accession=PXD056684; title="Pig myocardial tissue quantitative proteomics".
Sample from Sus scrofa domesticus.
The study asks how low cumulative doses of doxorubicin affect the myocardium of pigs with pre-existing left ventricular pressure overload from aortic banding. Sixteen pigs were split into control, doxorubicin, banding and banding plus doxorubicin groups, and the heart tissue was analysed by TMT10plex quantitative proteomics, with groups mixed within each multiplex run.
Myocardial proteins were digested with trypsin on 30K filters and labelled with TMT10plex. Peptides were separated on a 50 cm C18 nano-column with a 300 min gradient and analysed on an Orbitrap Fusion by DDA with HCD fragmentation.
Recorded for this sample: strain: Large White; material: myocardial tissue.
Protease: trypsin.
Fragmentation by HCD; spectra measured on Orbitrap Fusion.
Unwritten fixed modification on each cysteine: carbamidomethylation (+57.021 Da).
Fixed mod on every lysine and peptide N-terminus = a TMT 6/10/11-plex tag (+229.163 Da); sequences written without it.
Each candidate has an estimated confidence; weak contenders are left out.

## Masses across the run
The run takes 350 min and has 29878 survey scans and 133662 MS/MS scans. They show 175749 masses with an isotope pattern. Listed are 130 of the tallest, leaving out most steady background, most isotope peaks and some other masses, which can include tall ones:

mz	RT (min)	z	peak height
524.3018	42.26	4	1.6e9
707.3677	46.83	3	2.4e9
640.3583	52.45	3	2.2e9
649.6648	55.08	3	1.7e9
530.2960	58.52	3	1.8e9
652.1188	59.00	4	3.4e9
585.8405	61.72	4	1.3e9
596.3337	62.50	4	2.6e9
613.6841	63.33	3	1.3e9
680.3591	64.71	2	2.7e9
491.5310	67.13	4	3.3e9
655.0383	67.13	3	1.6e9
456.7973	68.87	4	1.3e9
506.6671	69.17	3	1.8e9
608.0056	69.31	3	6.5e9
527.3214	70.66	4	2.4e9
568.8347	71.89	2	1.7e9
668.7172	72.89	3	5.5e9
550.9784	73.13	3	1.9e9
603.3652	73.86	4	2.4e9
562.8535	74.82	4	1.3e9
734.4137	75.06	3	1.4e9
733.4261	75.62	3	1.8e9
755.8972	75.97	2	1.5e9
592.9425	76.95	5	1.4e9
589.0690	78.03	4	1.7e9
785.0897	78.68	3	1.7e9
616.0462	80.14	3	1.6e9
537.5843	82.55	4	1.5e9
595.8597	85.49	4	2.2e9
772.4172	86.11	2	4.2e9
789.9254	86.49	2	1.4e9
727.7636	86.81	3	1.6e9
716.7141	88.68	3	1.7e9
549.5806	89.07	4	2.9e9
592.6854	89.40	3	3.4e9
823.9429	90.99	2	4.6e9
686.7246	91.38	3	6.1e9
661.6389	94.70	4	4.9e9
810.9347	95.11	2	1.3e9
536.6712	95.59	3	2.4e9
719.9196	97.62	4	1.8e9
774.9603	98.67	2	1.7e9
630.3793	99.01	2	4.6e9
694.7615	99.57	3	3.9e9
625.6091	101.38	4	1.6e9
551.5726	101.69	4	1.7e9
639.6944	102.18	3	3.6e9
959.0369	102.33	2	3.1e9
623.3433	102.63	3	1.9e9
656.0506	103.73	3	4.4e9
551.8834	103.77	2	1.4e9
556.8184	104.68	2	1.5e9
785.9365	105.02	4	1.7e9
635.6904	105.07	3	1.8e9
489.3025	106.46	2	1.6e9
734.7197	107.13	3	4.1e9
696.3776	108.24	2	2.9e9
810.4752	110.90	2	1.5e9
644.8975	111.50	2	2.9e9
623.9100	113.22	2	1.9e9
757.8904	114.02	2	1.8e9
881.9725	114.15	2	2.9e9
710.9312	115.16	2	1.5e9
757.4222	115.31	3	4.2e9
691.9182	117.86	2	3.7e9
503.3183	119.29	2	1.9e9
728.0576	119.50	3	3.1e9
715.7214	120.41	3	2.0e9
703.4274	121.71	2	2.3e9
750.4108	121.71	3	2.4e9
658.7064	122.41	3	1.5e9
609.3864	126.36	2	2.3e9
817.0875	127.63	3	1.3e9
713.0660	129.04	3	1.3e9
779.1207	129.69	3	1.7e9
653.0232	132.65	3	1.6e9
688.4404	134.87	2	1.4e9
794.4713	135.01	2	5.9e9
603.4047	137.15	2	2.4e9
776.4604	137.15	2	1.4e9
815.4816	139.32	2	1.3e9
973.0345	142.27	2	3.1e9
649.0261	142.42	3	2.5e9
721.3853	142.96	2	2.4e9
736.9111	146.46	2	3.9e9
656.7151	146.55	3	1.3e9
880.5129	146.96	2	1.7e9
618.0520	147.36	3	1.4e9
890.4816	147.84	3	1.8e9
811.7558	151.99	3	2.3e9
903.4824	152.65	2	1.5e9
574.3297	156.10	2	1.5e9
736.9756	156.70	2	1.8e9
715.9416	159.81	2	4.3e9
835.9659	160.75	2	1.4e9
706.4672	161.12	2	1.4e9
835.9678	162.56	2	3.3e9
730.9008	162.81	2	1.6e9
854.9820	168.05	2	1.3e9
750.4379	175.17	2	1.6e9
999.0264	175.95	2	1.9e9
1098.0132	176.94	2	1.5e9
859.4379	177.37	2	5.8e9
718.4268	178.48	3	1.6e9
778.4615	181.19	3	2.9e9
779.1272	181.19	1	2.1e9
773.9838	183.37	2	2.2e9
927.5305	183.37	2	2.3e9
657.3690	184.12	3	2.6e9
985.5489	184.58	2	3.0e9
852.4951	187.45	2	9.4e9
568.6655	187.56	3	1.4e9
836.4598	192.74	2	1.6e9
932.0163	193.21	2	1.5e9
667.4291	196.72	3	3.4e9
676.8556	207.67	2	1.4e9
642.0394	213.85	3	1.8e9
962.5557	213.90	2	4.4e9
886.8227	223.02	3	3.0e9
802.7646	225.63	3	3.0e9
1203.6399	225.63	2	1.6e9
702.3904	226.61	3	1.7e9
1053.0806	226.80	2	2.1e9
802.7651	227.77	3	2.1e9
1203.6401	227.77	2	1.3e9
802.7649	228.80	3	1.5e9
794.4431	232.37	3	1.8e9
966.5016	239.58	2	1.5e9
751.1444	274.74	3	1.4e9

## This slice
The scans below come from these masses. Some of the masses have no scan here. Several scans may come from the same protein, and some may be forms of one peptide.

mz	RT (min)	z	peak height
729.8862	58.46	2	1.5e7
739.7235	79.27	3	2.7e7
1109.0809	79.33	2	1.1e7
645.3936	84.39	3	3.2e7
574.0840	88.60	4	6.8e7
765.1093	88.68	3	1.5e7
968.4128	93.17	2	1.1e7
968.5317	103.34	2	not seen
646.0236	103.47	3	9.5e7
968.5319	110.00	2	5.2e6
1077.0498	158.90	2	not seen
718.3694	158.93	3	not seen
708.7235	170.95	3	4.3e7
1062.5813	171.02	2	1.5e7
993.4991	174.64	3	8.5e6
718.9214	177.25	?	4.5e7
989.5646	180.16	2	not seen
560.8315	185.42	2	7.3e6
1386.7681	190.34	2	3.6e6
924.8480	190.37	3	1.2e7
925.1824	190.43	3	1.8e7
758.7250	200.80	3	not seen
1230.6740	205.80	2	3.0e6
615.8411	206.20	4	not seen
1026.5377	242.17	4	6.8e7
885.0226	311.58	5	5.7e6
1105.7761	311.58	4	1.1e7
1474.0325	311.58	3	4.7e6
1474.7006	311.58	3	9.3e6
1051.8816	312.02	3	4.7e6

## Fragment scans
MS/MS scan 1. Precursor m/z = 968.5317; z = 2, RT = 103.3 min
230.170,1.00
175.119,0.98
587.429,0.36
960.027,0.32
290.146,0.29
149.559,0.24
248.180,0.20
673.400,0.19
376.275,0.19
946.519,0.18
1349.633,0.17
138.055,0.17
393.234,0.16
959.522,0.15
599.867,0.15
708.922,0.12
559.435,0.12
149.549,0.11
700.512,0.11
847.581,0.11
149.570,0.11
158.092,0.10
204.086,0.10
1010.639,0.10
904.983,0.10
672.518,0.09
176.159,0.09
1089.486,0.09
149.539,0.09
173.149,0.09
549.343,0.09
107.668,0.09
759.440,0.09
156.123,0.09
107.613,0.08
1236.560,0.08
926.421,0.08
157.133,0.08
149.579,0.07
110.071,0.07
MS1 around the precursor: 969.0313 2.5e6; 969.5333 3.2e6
Suggested sequence: KLFYSTFATEDR
Conf.: 0.99
Lower-ranked matches: none found
Peak labels: 158.092 [y1-NH3], 175.119 [y1], 230.170 [tag ion], 290.146 [y2], 559.435 [a1], 587.429 [b1], 599.867 [b6^2+], 672.518 [a2], 673.400 [b7^2+], 700.512 [b2], 708.922 [b8^2+], 759.440 [b9^2+], 847.581 [b3], 926.421 [y8], 959.522 [prec-H2O^2+], 960.027 [prec-NH3^2+], 1010.639 [b4], 1089.486 [y9], 1236.560 [y10], 1349.633 [y11]

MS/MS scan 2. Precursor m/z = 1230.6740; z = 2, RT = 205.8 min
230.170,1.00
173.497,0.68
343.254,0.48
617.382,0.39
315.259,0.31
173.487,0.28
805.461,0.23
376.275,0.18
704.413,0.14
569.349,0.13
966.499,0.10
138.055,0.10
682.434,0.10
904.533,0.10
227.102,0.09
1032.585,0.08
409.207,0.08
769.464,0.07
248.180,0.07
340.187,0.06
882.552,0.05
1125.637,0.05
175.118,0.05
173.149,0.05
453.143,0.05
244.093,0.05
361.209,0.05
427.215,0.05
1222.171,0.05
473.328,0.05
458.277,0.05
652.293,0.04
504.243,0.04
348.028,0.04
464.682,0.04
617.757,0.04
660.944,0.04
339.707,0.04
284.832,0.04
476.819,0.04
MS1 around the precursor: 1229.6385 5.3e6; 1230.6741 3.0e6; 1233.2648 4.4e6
Suggested sequence: IPEISIQDMTAQVTSPSGK
Conf.: 0.99
Lower-ranked matches: none found
Peak labels: 227.102 [internal PE], 230.170 [tag ion], 244.093 [internal QD], 315.259 [a1], 340.187 [internal PEI], 343.254 [b1], 376.275 [y1], 569.349 [b3], 617.382 [y4], 682.434 [b4], 704.413 [y5], 769.464 [b5], 805.461 [y6], 882.552 [b6], 904.533 [y7], 1032.585 [y8], 1125.637 [b8], 1222.171 [prec-NH3^2+]

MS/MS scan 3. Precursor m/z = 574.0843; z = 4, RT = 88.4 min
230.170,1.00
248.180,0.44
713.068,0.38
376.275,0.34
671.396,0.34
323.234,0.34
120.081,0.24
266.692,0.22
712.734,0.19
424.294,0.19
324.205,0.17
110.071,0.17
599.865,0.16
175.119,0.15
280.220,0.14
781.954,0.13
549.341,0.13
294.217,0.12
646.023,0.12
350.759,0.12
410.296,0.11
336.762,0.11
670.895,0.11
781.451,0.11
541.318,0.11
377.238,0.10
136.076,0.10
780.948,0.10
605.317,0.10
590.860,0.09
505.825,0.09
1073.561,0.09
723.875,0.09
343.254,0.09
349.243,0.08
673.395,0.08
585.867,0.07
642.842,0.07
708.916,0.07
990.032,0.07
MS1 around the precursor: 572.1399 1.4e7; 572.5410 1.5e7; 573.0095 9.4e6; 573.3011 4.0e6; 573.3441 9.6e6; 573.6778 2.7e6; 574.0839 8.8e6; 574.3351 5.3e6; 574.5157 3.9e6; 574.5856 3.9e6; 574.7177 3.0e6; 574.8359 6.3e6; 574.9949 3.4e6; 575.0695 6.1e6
Compared with scan 1, this peptide measures about 357.26 Da heavier. Shared peaks include scan 1's b6^2+, b7^2+ and b8^2+.
Suggested sequence: KLFYSTFATEDRK
Conf.: 0.99
Lower-ranked matches: none found
Peak labels: 120.081 [immonium F], 136.076 [immonium Y], 230.170 [tag ion], 266.692 [y2^2+], 294.217 [b1^2+], 324.205 [y3^2+], 350.759 [b2^2+], 376.275 [y1], 424.294 [b3^2+], 505.825 [b4^2+], 549.341 [b5^2+], 590.860 [b6-H2O^2+], 599.865 [b6^2+], 673.395 [b7^2+], 708.916 [b8^2+], 723.875 [y10^2+]

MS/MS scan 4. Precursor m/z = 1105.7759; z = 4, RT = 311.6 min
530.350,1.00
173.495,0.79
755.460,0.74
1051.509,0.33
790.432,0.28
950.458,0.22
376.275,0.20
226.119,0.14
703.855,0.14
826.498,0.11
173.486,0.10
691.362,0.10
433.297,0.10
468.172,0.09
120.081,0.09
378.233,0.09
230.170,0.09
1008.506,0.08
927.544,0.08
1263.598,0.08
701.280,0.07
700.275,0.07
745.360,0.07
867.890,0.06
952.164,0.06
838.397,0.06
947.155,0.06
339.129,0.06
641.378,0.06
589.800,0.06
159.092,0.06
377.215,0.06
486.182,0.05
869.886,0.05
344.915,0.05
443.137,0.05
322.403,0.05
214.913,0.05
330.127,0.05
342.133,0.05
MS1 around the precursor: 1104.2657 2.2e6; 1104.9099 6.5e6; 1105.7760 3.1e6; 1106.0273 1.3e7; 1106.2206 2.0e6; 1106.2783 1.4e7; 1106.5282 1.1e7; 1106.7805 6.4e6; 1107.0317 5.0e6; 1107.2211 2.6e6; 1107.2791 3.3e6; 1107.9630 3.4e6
Suggested sequence: VTCTVCTPDGSEVDVDVVENEDGTFDIFYTAPQPGK
Conf.: 0.90
Lower-ranked matches: none found
Peak labels: 120.081 [immonium F], 226.119 [internal PQ], 230.170 [tag ion], 330.127 [internal DVD], 376.275 [y1], 378.233 [y5^2+], 433.297 [y2], 486.182 [internal PDGSE], 530.350 [y3], 641.378 [y4-NH3], 691.362 [b4], 755.460 [y5], 790.432 [b5], 826.498 [y6], 927.544 [y7], 950.458 [b6], 1051.509 [b7], 1263.598 [b9]

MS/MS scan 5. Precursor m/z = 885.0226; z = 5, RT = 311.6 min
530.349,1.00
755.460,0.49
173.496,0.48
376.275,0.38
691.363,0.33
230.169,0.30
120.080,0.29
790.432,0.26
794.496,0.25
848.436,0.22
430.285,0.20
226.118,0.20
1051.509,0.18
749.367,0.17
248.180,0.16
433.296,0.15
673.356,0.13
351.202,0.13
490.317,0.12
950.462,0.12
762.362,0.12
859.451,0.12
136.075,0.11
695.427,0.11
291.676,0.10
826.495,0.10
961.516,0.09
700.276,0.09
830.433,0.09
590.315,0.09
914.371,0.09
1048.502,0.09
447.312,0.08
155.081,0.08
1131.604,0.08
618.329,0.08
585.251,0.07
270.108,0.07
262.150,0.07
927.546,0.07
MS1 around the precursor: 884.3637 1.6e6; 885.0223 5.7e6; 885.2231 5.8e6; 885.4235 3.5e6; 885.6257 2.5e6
Suggested sequence: VTCTVCTPDGSEVDVDVVENEDGTFDIFYTAPQPGK via the M+1 peak
Conf.: 0.85
Lower-ranked matches: none found
Peak labels: 120.080 [immonium F], 136.075 [immonium Y], 155.081 [internal PG], 226.118 [internal PQ], 230.169 [tag ion], 270.108 [internal PDG], 376.275 [y1], 430.285 [b2], 433.296 [y2], 530.349 [y3], 585.251 [internal PDGSEV], 590.315 [b3], 673.356 [b4-H2O], 691.363 [b4], 755.460 [y5], 790.432 [b5], 826.495 [y6], 927.546 [y7], 950.462 [b6], 1051.509 [b7]

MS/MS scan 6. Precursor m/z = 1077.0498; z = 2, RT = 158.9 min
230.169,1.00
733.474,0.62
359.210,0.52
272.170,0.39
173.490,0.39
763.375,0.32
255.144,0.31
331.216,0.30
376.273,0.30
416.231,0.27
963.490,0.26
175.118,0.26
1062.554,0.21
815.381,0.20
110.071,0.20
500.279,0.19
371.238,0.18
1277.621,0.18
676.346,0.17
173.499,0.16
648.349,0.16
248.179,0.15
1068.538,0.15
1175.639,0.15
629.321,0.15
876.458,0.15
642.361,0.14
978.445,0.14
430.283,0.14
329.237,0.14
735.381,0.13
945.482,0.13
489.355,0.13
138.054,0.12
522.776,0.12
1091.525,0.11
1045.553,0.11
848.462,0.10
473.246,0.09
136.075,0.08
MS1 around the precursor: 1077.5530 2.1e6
Suggested sequence: EGPYSISVLYGEEEVPR
Conf.: 0.99
Lower-ranked matches: none found
Peak labels: 136.075 [immonium Y], 175.118 [y1], 230.169 [tag ion], 255.144 [y2-NH3], 272.170 [y2], 331.216 [a1], 359.210 [b1], 371.238 [y3], 416.231 [b2], 500.279 [y4], 629.321 [y5], 648.349 [a4], 676.346 [b4], 735.381 [a5], 763.375 [b5], 815.381 [y7], 848.462 [a6], 876.458 [b6], 945.482 [b7-H2O], 963.490 [b7], 978.445 [y8], 1062.554 [b8], 1068.538 [prec-NH3^2+], 1091.525 [y9], 1175.639 [b9], 1277.621 [y11]

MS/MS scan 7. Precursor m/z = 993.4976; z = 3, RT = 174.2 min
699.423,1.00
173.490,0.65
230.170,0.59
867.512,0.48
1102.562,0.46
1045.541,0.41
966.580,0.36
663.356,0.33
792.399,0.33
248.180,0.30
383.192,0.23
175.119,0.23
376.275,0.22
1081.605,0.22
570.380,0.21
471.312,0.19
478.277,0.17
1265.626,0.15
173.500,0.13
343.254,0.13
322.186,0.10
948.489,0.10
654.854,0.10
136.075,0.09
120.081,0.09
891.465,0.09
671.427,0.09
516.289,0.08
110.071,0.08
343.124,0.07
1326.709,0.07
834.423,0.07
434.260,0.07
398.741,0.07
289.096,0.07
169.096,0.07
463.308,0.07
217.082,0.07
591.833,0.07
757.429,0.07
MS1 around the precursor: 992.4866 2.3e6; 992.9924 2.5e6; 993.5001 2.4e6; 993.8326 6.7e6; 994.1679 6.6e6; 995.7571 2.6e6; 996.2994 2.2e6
Suggested sequence: LQVEPAVDTSGVQCYGPGVEGQGVFR
Conf.: 0.99
Lower-ranked matches: none found
Peak labels: 120.081 [immonium F], 136.075 [immonium Y], 169.096 [internal PA], 175.119 [y1], 217.082 [internal DT], 230.170 [tag ion], 289.096 [internal QC], 322.186 [y2], 343.254 [b1], 383.192 [internal PAVD], 471.312 [b2], 478.277 [y4], 570.380 [b3], 663.356 [y6], 671.427 [a4], 699.423 [b4], 792.399 [y7], 867.512 [b6], 891.465 [y8], 948.489 [y9], 966.580 [b7], 1045.541 [y10], 1081.605 [b8], 1102.562 [y11], 1265.626 [y12], 1326.709 [b11]

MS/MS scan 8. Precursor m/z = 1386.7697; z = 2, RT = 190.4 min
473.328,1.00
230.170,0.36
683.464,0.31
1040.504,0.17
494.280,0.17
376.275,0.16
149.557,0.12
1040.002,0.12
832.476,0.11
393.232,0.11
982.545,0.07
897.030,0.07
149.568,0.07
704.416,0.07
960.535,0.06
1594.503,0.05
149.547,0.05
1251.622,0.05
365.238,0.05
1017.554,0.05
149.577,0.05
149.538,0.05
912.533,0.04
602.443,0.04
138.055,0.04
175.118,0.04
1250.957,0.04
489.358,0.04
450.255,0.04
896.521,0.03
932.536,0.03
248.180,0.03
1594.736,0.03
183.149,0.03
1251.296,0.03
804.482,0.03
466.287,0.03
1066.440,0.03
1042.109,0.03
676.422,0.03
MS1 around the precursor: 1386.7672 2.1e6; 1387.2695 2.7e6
Suggested sequence: YTPLQQGPVGINVTYGGDPIPK
Conf.: 0.90
Lower-ranked matches: none found
Peak labels: 230.170 [tag ion], 365.238 [a1], 376.275 [y1], 393.232 [b1], 466.287 [a2], 473.328 [y2], 494.280 [b2], 676.422 [a4], 683.464 [y4], 704.416 [b4], 804.482 [a5], 832.476 [b5], 912.533 [y7], 932.536 [a6], 960.535 [b6], 1017.554 [b7]

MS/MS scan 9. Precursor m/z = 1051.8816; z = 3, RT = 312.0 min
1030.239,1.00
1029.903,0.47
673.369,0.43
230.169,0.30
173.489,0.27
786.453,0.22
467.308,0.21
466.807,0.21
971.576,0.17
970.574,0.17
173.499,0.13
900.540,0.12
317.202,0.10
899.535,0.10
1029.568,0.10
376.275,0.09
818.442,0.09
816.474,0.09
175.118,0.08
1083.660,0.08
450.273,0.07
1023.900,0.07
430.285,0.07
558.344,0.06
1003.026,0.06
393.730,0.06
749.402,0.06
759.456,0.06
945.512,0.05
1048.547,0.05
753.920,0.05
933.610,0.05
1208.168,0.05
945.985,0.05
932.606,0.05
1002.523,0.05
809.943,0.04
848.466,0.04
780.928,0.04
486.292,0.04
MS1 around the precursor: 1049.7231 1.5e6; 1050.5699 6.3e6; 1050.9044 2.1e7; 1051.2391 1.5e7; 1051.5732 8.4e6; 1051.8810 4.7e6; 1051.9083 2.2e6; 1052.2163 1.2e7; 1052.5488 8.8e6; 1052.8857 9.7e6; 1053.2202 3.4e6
Suggested sequence: SADFVVEAIGDDVGTLGFSVEGPSQAK
Conf.: 0.90
Lower-ranked matches: none found
Peak labels: 230.169 [tag ion], 317.202 [b1], 376.275 [y1], 430.285 [y2-NH3], 558.344 [y3-NH3], 749.402 [b5], 759.456 [y5], 816.474 [y6], 848.466 [b6], 945.512 [y7], 1048.547 [b8]

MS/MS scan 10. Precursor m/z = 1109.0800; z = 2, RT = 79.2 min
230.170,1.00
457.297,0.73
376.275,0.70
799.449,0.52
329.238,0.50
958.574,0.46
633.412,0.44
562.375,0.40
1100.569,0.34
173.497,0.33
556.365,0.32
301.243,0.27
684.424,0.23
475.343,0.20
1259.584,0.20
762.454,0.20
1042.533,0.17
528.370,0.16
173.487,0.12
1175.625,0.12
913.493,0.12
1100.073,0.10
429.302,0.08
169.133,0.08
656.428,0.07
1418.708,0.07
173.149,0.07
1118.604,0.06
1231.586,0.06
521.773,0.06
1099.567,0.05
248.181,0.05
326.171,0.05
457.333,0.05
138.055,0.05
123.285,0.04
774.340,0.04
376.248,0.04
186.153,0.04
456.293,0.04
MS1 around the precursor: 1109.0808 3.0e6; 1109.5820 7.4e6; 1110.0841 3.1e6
Suggested sequence: VQVQDNEGCPVEASVK
Conf.: 0.99
Lower-ranked matches: none found
Peak labels: 230.170 [tag ion], 301.243 [a1], 326.171 [internal PVE], 329.238 [b1], 376.275 [y1], 429.302 [a2], 457.297 [b2], 457.333 [y2-H2O], 475.343 [y2], 528.370 [a3], 556.365 [b3], 562.375 [y3], 633.412 [y4], 656.428 [a4], 684.424 [b4], 762.454 [y5], 799.449 [b5], 913.493 [b6], 958.574 [y7], 1042.533 [b7], 1100.073 [prec-H2O^2+], 1100.569 [prec-NH3^2+], 1118.604 [y8], 1175.625 [y9], 1231.586 [a9], 1259.584 [b9], 1418.708 [y11]

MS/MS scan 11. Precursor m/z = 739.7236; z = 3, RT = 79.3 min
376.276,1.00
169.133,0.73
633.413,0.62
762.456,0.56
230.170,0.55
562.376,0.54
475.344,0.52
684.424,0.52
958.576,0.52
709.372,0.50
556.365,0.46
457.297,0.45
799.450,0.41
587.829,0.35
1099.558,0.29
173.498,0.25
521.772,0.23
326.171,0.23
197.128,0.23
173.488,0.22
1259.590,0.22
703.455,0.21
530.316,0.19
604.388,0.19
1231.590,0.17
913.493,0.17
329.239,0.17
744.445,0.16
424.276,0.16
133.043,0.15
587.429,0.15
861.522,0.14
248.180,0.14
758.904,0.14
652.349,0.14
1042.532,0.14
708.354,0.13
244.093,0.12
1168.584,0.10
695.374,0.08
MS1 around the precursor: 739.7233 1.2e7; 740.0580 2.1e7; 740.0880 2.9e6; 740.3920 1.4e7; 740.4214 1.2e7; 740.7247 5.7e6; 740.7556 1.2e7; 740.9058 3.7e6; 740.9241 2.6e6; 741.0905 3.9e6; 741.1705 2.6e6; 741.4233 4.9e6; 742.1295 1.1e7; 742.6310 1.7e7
Same neutral mass as scan 10, at another charge and at about the same time. Recurring here: that scan's b7, b9, y1, y2, y3, y4, y5 and y7.
Suggested sequence: VQVQDNEGCPVEASVK
Conf.: 0.99
Lower-ranked matches: none found
Peak labels: 133.043 [immonium C(cam)], 169.133 [internal PV-CO], 197.128 [internal PV], 230.170 [tag ion], 244.093 [internal QD], 326.171 [internal PVE], 329.239 [b1], 376.276 [y1], 457.297 [b2], 475.344 [y2], 556.365 [b3], 562.376 [y3], 633.413 [y4], 684.424 [b4], 744.445 [y5-H2O], 762.456 [y5], 799.450 [b5], 861.522 [y6], 913.493 [b6], 958.576 [y7], 1042.532 [b7], 1099.558 [b8], 1231.590 [a9], 1259.590 [b9]

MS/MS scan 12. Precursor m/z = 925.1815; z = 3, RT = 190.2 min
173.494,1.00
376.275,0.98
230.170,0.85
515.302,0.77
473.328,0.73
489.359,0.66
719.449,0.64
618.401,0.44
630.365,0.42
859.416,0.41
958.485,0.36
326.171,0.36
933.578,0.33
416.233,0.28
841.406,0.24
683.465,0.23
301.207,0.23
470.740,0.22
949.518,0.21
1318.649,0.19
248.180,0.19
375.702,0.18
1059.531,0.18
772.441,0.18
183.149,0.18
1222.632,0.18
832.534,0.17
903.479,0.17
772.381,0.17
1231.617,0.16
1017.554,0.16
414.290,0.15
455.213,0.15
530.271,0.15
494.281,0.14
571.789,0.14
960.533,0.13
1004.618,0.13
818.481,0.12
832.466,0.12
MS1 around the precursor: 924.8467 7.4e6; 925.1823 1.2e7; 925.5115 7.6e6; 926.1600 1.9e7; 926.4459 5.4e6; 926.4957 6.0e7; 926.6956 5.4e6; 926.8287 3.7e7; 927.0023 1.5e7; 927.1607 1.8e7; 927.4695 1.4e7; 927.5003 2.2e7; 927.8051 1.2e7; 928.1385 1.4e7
Suggested sequence: YTPLQQGPVGINVTYGGDPIPK via the M+1 peak
Conf.: 0.85
Lower-ranked matches: none found
Peak labels: 230.170 [tag ion], 376.275 [y1], 473.328 [y2], 494.281 [b2], 683.465 [y4], 960.533 [b6], 1017.554 [b7]

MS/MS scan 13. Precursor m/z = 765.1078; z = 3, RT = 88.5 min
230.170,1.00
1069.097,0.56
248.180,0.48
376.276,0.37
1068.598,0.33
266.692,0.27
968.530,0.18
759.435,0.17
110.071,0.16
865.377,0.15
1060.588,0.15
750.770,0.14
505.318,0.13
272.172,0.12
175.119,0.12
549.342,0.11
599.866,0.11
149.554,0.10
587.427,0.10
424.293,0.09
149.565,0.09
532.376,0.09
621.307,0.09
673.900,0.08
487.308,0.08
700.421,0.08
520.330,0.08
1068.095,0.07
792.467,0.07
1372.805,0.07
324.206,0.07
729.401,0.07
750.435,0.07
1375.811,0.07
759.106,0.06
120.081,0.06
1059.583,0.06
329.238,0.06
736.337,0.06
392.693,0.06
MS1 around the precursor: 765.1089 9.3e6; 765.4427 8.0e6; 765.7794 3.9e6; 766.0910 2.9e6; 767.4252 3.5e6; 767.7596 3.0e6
The same neutral mass as scan 3, in a different charge state and at about the same time. Shared peaks include scan 3's b3^2+, b5^2+, b6^2+, y1, y2^2+ and y3^2+.
Suggested sequence: KLFYSTFATEDRK
Conf.: 0.99
Lower-ranked matches: none found
Peak labels: 120.081 [immonium F], 230.170 [tag ion], 266.692 [y2^2+], 324.206 [y3^2+], 376.276 [y1], 424.293 [b3^2+], 532.376 [y2], 549.342 [b5^2+], 587.427 [b1], 599.866 [b6^2+], 750.435 [b9-H2O^2+], 759.106 [prec-H2O^3+], 759.435 [b9^2+]

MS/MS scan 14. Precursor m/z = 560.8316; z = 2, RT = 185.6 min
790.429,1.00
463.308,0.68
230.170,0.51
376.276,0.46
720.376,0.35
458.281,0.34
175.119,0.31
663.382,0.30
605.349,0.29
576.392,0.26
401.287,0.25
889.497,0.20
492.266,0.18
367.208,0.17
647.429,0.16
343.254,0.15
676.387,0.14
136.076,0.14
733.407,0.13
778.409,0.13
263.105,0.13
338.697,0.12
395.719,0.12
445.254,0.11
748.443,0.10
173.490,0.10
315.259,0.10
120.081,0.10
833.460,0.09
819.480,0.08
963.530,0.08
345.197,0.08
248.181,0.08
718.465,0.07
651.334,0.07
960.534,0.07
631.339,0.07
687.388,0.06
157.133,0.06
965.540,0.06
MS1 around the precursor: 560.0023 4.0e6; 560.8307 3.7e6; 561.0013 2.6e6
Suggested sequence: IDFDIIR
Conf.: 0.99
Lower-ranked matches: none found
Peak labels: 120.081 [immonium F], 175.119 [y1], 230.170 [tag ion], 315.259 [a1], 343.254 [b1], 401.287 [y3], 458.281 [b2], 605.349 [b3], 663.382 [y5], 720.376 [b4], 778.409 [y6], 833.460 [b5]

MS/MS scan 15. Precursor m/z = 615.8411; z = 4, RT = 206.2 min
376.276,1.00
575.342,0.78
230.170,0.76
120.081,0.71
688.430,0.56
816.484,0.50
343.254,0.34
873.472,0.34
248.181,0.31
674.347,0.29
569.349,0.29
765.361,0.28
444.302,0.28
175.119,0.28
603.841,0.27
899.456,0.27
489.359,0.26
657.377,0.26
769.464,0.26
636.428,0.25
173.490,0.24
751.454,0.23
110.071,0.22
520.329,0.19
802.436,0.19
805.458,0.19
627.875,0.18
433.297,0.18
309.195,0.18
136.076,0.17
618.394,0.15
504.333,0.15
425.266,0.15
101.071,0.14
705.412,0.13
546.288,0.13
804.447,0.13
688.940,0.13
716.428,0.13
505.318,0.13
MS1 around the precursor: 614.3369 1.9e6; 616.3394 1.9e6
The same neutral mass as scan 2, in a different charge state and at about the same time. The peaks in common include scan 2's b1, b3, b5, y1 and y6.
Suggested sequence: IPEISIQDMTAQVTSPSGK
Conf.: 0.90
Lower-ranked matches: none found
Peak labels: 101.071 [immonium Q], 230.170 [tag ion], 309.195 [y4^2+], 343.254 [b1], 376.276 [y1], 433.297 [y2], 520.329 [y3], 569.349 [b3], 751.454 [b5-H2O], 769.464 [b5], 805.458 [y6]

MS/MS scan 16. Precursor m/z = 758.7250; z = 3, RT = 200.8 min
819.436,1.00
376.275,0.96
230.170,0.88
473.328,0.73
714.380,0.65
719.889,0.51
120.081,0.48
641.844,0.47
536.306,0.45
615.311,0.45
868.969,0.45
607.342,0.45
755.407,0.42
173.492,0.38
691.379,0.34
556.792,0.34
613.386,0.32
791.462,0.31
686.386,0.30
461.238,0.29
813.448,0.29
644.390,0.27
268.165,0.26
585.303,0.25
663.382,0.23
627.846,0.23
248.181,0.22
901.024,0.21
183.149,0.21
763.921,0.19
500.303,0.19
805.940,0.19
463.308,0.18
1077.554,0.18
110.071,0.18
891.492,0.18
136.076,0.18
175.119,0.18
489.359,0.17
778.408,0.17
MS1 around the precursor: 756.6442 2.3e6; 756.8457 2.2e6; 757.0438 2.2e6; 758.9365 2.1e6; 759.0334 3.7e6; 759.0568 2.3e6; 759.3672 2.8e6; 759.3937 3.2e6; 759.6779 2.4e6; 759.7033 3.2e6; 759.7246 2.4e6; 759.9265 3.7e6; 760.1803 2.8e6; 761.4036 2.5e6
Relative to scan 14, the neutral mass is about 1153.50 Da heavier. The peaks in common include scan 14's y1, y5 and y6.
Suggested sequence: CAPGVVGPTEADIDFDIIR
Conf.: 0.99
Lower-ranked matches: none found
Peak labels: 120.081 [immonium F], 175.119 [y1], 230.170 [tag ion], 461.238 [b2], 615.311 [b4], 663.382 [y5], 686.386 [a5], 714.380 [b5], 778.408 [y6], 813.448 [b6], 891.492 [y7], 1077.554 [y9]

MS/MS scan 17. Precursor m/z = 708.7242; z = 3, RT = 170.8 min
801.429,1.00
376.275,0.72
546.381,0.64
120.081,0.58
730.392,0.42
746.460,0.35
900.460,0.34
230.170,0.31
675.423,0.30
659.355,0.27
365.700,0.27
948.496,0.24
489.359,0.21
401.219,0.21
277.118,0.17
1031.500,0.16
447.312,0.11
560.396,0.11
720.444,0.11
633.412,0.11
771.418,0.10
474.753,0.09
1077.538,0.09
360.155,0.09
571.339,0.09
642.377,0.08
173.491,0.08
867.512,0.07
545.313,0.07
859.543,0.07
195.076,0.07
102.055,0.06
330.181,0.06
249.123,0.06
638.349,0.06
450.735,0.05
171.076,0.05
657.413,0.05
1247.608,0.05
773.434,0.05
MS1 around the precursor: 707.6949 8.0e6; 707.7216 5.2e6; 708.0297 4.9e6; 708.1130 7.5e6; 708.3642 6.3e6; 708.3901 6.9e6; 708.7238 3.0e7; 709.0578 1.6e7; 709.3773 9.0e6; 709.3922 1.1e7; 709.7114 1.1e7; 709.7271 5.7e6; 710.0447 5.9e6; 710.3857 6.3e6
Suggested sequence: ESVNAAFETSLAEGLK
Conf.: 0.99
Lower-ranked matches: none found
Peak labels: 102.055 [immonium E], 120.081 [immonium F], 230.170 [tag ion], 249.123 [internal FE-CO], 277.118 [internal FE], 376.275 [y1], 489.359 [y2], 545.313 [b3], 546.381 [y3], 657.413 [y4-H2O], 659.355 [b4], 675.423 [y4], 730.392 [b5], 746.460 [y5], 773.434 [a6], 801.429 [b6], 859.543 [y6], 948.496 [b7], 1077.538 [b8], 1247.608 [b10-H2O]

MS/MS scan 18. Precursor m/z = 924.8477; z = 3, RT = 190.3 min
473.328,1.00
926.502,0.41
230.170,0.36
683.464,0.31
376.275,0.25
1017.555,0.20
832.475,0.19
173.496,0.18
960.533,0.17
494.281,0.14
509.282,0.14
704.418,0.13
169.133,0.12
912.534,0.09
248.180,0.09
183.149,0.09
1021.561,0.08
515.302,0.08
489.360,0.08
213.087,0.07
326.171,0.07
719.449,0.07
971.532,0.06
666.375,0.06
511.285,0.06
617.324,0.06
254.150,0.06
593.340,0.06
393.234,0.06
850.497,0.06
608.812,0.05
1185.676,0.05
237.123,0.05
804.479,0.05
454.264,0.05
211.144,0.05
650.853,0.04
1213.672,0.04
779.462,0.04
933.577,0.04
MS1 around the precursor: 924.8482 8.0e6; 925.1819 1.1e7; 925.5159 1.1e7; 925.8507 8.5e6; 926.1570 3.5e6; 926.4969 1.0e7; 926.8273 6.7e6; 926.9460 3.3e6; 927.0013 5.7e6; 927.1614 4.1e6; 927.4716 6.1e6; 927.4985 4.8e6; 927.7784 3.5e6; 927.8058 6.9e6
The same neutral mass as scan 8, in a different charge state and at about the same time. The peaks in common include that scan's b4, b5, b6, b7, y1, y2, y4 and y7.
Suggested sequence: YTPLQQGPVGINVTYGGDPIPK
Conf.: 0.99
Lower-ranked matches: none found
Peak labels: 183.149 [internal PL-CO], 211.144 [internal PL], 213.087 [internal DP], 230.170 [tag ion], 254.150 [internal GPV], 326.171 [internal DPI], 376.275 [y1], 393.234 [b1], 473.328 [y2], 494.281 [b2], 683.464 [y4], 704.418 [b4], 804.479 [a5], 832.475 [b5], 912.534 [y7], 960.533 [b6], 1017.555 [b7], 1185.676 [a9], 1213.672 [b9]

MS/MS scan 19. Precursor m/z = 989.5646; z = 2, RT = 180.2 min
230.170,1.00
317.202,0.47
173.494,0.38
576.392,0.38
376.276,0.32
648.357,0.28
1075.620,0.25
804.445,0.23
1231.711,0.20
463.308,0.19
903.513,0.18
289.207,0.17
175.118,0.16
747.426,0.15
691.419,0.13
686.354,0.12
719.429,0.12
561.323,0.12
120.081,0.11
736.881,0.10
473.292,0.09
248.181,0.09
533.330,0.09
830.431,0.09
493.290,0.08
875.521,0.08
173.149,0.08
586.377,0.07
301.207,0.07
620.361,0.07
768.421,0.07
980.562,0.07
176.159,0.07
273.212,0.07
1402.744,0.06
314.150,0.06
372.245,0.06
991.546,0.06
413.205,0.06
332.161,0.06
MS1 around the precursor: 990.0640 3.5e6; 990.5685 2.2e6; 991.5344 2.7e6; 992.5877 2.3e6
Suggested sequence: SPFSVGVSPSLDLSK
Conf.: 0.99
Lower-ranked matches: none found
Peak labels: 120.081 [immonium F], 230.170 [tag ion], 289.207 [a1], 314.150 [internal PFS-H2O], 317.202 [b1], 332.161 [internal PFS], 376.276 [y1], 413.205 [internal PSLD], 463.308 [y2], 533.330 [a3], 561.323 [b3], 576.392 [y3], 620.361 [a4], 648.357 [b4], 691.419 [y4], 719.429 [a5], 747.426 [b5], 804.445 [b6], 875.521 [a7], 903.513 [b7], 980.562 [prec-H2O^2+], 1075.620 [y8], 1231.711 [y10], 1402.744 [b12]

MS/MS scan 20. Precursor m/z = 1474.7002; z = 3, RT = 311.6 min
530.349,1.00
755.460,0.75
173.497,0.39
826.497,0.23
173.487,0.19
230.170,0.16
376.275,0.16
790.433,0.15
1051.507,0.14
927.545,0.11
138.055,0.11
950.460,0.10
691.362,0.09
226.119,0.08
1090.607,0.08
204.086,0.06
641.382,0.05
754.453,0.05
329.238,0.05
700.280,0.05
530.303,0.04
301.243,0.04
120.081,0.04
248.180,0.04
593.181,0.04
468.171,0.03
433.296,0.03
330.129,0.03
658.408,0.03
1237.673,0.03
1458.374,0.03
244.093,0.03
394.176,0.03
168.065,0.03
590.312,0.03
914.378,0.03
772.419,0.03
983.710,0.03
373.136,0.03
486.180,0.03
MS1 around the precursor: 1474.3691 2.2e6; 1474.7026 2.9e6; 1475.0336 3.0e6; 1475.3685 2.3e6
Suggested sequence: VTCTVCTPDGSEVDVDVVENEDGTFDIFYTAPQPGK via the M+2 peak
Conf.: 0.85
Lower-ranked matches: none found
Peak labels: 120.081 [immonium F], 226.119 [internal PQ], 230.170 [tag ion], 244.093 [internal EN], 301.243 [a1], 329.238 [b1], 330.129 [internal DVD], 373.136 [internal ENE], 376.275 [y1], 433.296 [y2], 486.180 [internal PDGSE], 530.349 [y3], 590.312 [b3], 641.382 [y4-NH3], 658.408 [y4], 691.362 [b4], 755.460 [y5], 772.419 [b5-H2O], 790.433 [b5], 826.497 [y6], 927.545 [y7], 950.460 [b6], 1051.507 [b7], 1090.607 [y8], 1237.673 [y9]

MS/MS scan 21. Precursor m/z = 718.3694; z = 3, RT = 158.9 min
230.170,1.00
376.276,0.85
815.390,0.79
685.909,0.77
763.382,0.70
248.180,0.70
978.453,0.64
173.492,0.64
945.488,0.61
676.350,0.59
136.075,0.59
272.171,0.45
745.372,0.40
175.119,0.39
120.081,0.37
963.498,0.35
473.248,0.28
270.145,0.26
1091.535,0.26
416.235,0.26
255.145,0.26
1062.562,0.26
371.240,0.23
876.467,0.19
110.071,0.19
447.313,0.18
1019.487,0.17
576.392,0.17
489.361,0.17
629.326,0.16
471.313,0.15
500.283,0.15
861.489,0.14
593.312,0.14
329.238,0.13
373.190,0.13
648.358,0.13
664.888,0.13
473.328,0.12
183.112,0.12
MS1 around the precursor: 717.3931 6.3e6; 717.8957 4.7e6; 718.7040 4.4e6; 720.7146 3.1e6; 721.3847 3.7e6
The same neutral mass as scan 6, at another charge and at about the same time. Recurring here: that scan's y1, y2, y3, y4, y5, y7, y8 and y9.
Suggested sequence: EGPYSISVLYGEEEVPR
Conf.: 0.99
Lower-ranked matches: none found
Peak labels: 136.075 [immonium Y], 175.119 [y1], 230.170 [tag ion], 255.145 [y2-NH3], 272.171 [y2], 371.240 [y3], 416.235 [b2], 500.283 [y4], 629.326 [y5], 648.358 [a4], 676.350 [b4], 745.372 [b5-H2O], 763.382 [b5], 815.390 [y7], 876.467 [b6], 945.488 [b7-H2O], 963.498 [b7], 978.453 [y8], 1062.562 [b8], 1091.535 [y9]

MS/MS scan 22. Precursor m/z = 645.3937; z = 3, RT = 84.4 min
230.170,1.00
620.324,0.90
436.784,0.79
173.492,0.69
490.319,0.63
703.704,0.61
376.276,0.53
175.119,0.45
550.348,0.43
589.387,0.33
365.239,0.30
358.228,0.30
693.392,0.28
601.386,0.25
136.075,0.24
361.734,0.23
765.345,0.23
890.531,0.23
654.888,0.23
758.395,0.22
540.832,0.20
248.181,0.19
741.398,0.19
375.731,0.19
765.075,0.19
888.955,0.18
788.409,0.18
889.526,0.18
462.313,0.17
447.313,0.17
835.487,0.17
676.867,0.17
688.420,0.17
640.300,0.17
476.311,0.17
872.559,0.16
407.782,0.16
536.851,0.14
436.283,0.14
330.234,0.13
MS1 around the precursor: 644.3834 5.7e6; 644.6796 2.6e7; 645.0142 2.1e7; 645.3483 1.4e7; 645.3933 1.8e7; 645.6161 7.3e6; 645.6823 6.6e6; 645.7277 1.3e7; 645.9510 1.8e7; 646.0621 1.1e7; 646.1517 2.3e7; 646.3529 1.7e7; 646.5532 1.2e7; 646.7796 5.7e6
Suggested sequence: GKLDVQFSGPAK
Conf.: 0.99
Lower-ranked matches: none found
Peak labels: 230.170 [tag ion], 376.276 [y1], 436.784 [b4^2+], 447.313 [y2], 550.348 [b6^2+], 601.386 [y4], 688.420 [y5], 835.487 [y6], 872.559 [b4]

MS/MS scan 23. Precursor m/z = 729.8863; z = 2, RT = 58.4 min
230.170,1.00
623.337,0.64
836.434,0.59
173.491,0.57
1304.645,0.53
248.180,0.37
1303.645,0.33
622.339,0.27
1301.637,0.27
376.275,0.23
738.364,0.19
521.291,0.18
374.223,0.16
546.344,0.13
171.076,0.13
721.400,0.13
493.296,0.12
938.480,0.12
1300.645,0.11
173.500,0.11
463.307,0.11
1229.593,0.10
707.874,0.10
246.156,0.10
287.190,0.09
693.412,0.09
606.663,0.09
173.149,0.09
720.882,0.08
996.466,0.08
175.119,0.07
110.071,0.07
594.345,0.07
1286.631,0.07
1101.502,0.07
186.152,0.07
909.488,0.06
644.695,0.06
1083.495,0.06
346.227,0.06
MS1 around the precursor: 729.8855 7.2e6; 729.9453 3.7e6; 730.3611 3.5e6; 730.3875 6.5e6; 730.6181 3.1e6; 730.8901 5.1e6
Suggested sequence: GSFTVDCSK
Conf.: 0.99
Lower-ranked matches: none found
Peak labels: 230.170 [tag ion], 287.190 [b1], 346.227 [a2], 374.223 [b2], 376.275 [y1], 463.307 [y2], 493.296 [a3], 521.291 [b3], 594.345 [a4], 622.339 [b4], 623.337 [y3], 693.412 [a5], 720.882 [prec-H2O^2+], 721.400 [b5], 738.364 [y4], 836.434 [b6], 938.480 [y6], 996.466 [b7], 1083.495 [b8]

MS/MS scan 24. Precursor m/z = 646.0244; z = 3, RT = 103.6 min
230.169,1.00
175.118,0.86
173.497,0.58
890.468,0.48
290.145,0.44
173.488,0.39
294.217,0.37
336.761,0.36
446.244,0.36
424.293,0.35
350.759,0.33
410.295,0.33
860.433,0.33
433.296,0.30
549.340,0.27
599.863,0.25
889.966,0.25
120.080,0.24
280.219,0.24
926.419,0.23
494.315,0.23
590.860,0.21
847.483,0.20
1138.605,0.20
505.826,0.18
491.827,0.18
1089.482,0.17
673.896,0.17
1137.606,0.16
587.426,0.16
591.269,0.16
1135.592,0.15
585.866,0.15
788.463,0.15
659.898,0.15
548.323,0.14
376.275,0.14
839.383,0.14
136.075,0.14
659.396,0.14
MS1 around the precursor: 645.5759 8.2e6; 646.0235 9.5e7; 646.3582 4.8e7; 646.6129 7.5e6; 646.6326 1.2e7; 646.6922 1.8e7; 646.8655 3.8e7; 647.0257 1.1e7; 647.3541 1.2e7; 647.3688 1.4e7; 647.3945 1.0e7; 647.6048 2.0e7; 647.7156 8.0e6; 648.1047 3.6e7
Same neutral mass as scan 1, in a different charge state and at about the same time. The peaks in common include scan 1's b1, b6^2+, y1, y2, y8 and y9.
Suggested sequence: KLFYSTFATEDR
Conf.: 0.99
Lower-ranked matches: none found
Peak labels: 120.080 [immonium F], 136.075 [immonium Y], 175.118 [y1], 230.169 [tag ion], 290.145 [y2], 294.217 [b1^2+], 350.759 [b2^2+], 424.293 [b3^2+], 505.826 [b4^2+], 549.340 [b5^2+], 587.426 [b1], 590.860 [b6-H2O^2+], 591.269 [y5], 599.863 [b6^2+], 839.383 [y7], 926.419 [y8], 1089.482 [y9]

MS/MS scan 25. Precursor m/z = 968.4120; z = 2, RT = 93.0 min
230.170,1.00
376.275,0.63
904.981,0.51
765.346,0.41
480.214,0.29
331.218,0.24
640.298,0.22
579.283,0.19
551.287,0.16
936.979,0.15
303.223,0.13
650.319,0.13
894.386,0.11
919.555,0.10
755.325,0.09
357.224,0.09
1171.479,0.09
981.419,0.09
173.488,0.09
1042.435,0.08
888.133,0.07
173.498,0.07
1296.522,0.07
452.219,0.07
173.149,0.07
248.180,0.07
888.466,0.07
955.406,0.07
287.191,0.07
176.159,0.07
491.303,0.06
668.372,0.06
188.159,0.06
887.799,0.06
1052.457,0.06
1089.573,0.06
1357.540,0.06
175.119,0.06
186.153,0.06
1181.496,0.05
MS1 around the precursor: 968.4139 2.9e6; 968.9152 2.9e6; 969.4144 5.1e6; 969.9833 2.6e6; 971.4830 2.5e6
Suggested sequence: no confident match

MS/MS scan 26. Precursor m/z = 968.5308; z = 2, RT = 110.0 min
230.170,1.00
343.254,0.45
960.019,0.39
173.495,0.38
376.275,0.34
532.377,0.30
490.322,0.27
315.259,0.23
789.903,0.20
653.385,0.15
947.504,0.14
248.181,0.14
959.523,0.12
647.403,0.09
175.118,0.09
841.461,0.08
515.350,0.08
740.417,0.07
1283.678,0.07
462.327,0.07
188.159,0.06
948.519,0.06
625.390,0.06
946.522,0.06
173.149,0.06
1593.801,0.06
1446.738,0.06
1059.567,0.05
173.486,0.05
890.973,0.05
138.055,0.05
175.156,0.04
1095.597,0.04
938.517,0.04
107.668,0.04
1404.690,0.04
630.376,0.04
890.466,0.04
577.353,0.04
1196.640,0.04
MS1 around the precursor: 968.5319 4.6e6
Suggested sequence: LFYSTFATEDRK
Conf.: 0.99
Lower-ranked matches: none found
Peak labels: 230.170 [tag ion], 315.259 [a1], 343.254 [b1], 376.275 [y1], 462.327 [a2], 490.322 [b2], 515.350 [y2-NH3], 532.377 [y2], 625.390 [a3], 630.376 [y3-NH3], 647.403 [y3], 653.385 [b3], 740.417 [b4], 841.461 [b5], 959.523 [prec-H2O^2+], 960.019 [prec-NH3^2+], 1059.567 [b7], 1095.597 [y7], 1196.640 [y8], 1283.678 [y9], 1404.690 [b10], 1446.738 [y10], 1593.801 [y11]

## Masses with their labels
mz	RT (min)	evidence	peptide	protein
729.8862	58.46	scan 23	GSFTVDCSK	FLNA
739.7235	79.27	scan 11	VQVQDNEGCPVEASVK	FLNA
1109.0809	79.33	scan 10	VQVQDNEGCPVEASVK	FLNA
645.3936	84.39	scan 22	GKLDVQFSGPAK	FLNA
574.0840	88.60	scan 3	KLFYSTFATEDRK	ECHS1
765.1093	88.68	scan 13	KLFYSTFATEDRK	ECHS1
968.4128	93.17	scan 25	not assigned	-
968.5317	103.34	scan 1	KLFYSTFATEDR	ECHS1
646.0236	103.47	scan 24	KLFYSTFATEDR	ECHS1
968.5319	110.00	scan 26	LFYSTFATEDRK	ECHS1
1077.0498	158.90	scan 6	EGPYSISVLYGEEEVPR	FLNA
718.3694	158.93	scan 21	EGPYSISVLYGEEEVPR	FLNA
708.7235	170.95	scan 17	ESVNAAFETSLAEGLK	ECHS1
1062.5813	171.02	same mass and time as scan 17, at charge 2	ESVNAAFETSLAEGLK	ECHS1
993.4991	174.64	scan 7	LQVEPAVDTSGVQCYGPGVEGQGVFR	FLNA
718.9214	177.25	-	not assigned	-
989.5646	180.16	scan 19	SPFSVGVSPSLDLSK	FLNA
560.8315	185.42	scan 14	IDFDIIR	FLNA
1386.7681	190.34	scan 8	YTPLQQGPVGINVTYGGDPIPK	FLNA
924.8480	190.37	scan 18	YTPLQQGPVGINVTYGGDPIPK	FLNA
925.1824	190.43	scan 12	YTPLQQGPVGINVTYGGDPIPK via the M+1 peak	FLNA
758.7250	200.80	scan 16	CAPGVVGPTEADIDFDIIR	FLNA
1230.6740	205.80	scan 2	IPEISIQDMTAQVTSPSGK	FLNA
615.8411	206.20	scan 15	IPEISIQDMTAQVTSPSGK	FLNA
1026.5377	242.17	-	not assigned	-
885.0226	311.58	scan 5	VTCTVCTPDGSEVDVDVVENEDGTFDIFYTAPQPGK via the M+1 peak	FLNA
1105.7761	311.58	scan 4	VTCTVCTPDGSEVDVDVVENEDGTFDIFYTAPQPGK	FLNA
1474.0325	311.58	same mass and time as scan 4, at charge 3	VTCTVCTPDGSEVDVDVVENEDGTFDIFYTAPQPGK	FLNA
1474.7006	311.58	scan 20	VTCTVCTPDGSEVDVDVVENEDGTFDIFYTAPQPGK via the M+2 peak	FLNA
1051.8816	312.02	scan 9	SADFVVEAIGDDVGTLGFSVEGPSQAK	FLNA

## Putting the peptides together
- Scans 1, 3, 13, 17, 24 and 26: 4 peptides of Enoyl-CoA hydratase, mitochondrial (ECHS1, A0A287AA21). These scans cover residues 280-295 and 299-311 of its 328 residues.
- Scans 2, 4, 5, 6, 7, 8, 9, 10, 11, 12, 14, 15, 16, 18, 19, 20, 21, 22 and 23: 12 peptides of Filamin A, alpha (FLNA, A0A0B8RSX6). These scans cover residues 594-620, 709-724, 810-828, 905-916, 937-973, 1247-1272, 1516-1532, 1676-1711, 2158-2176 and 2568-2576 of its 2639 residues.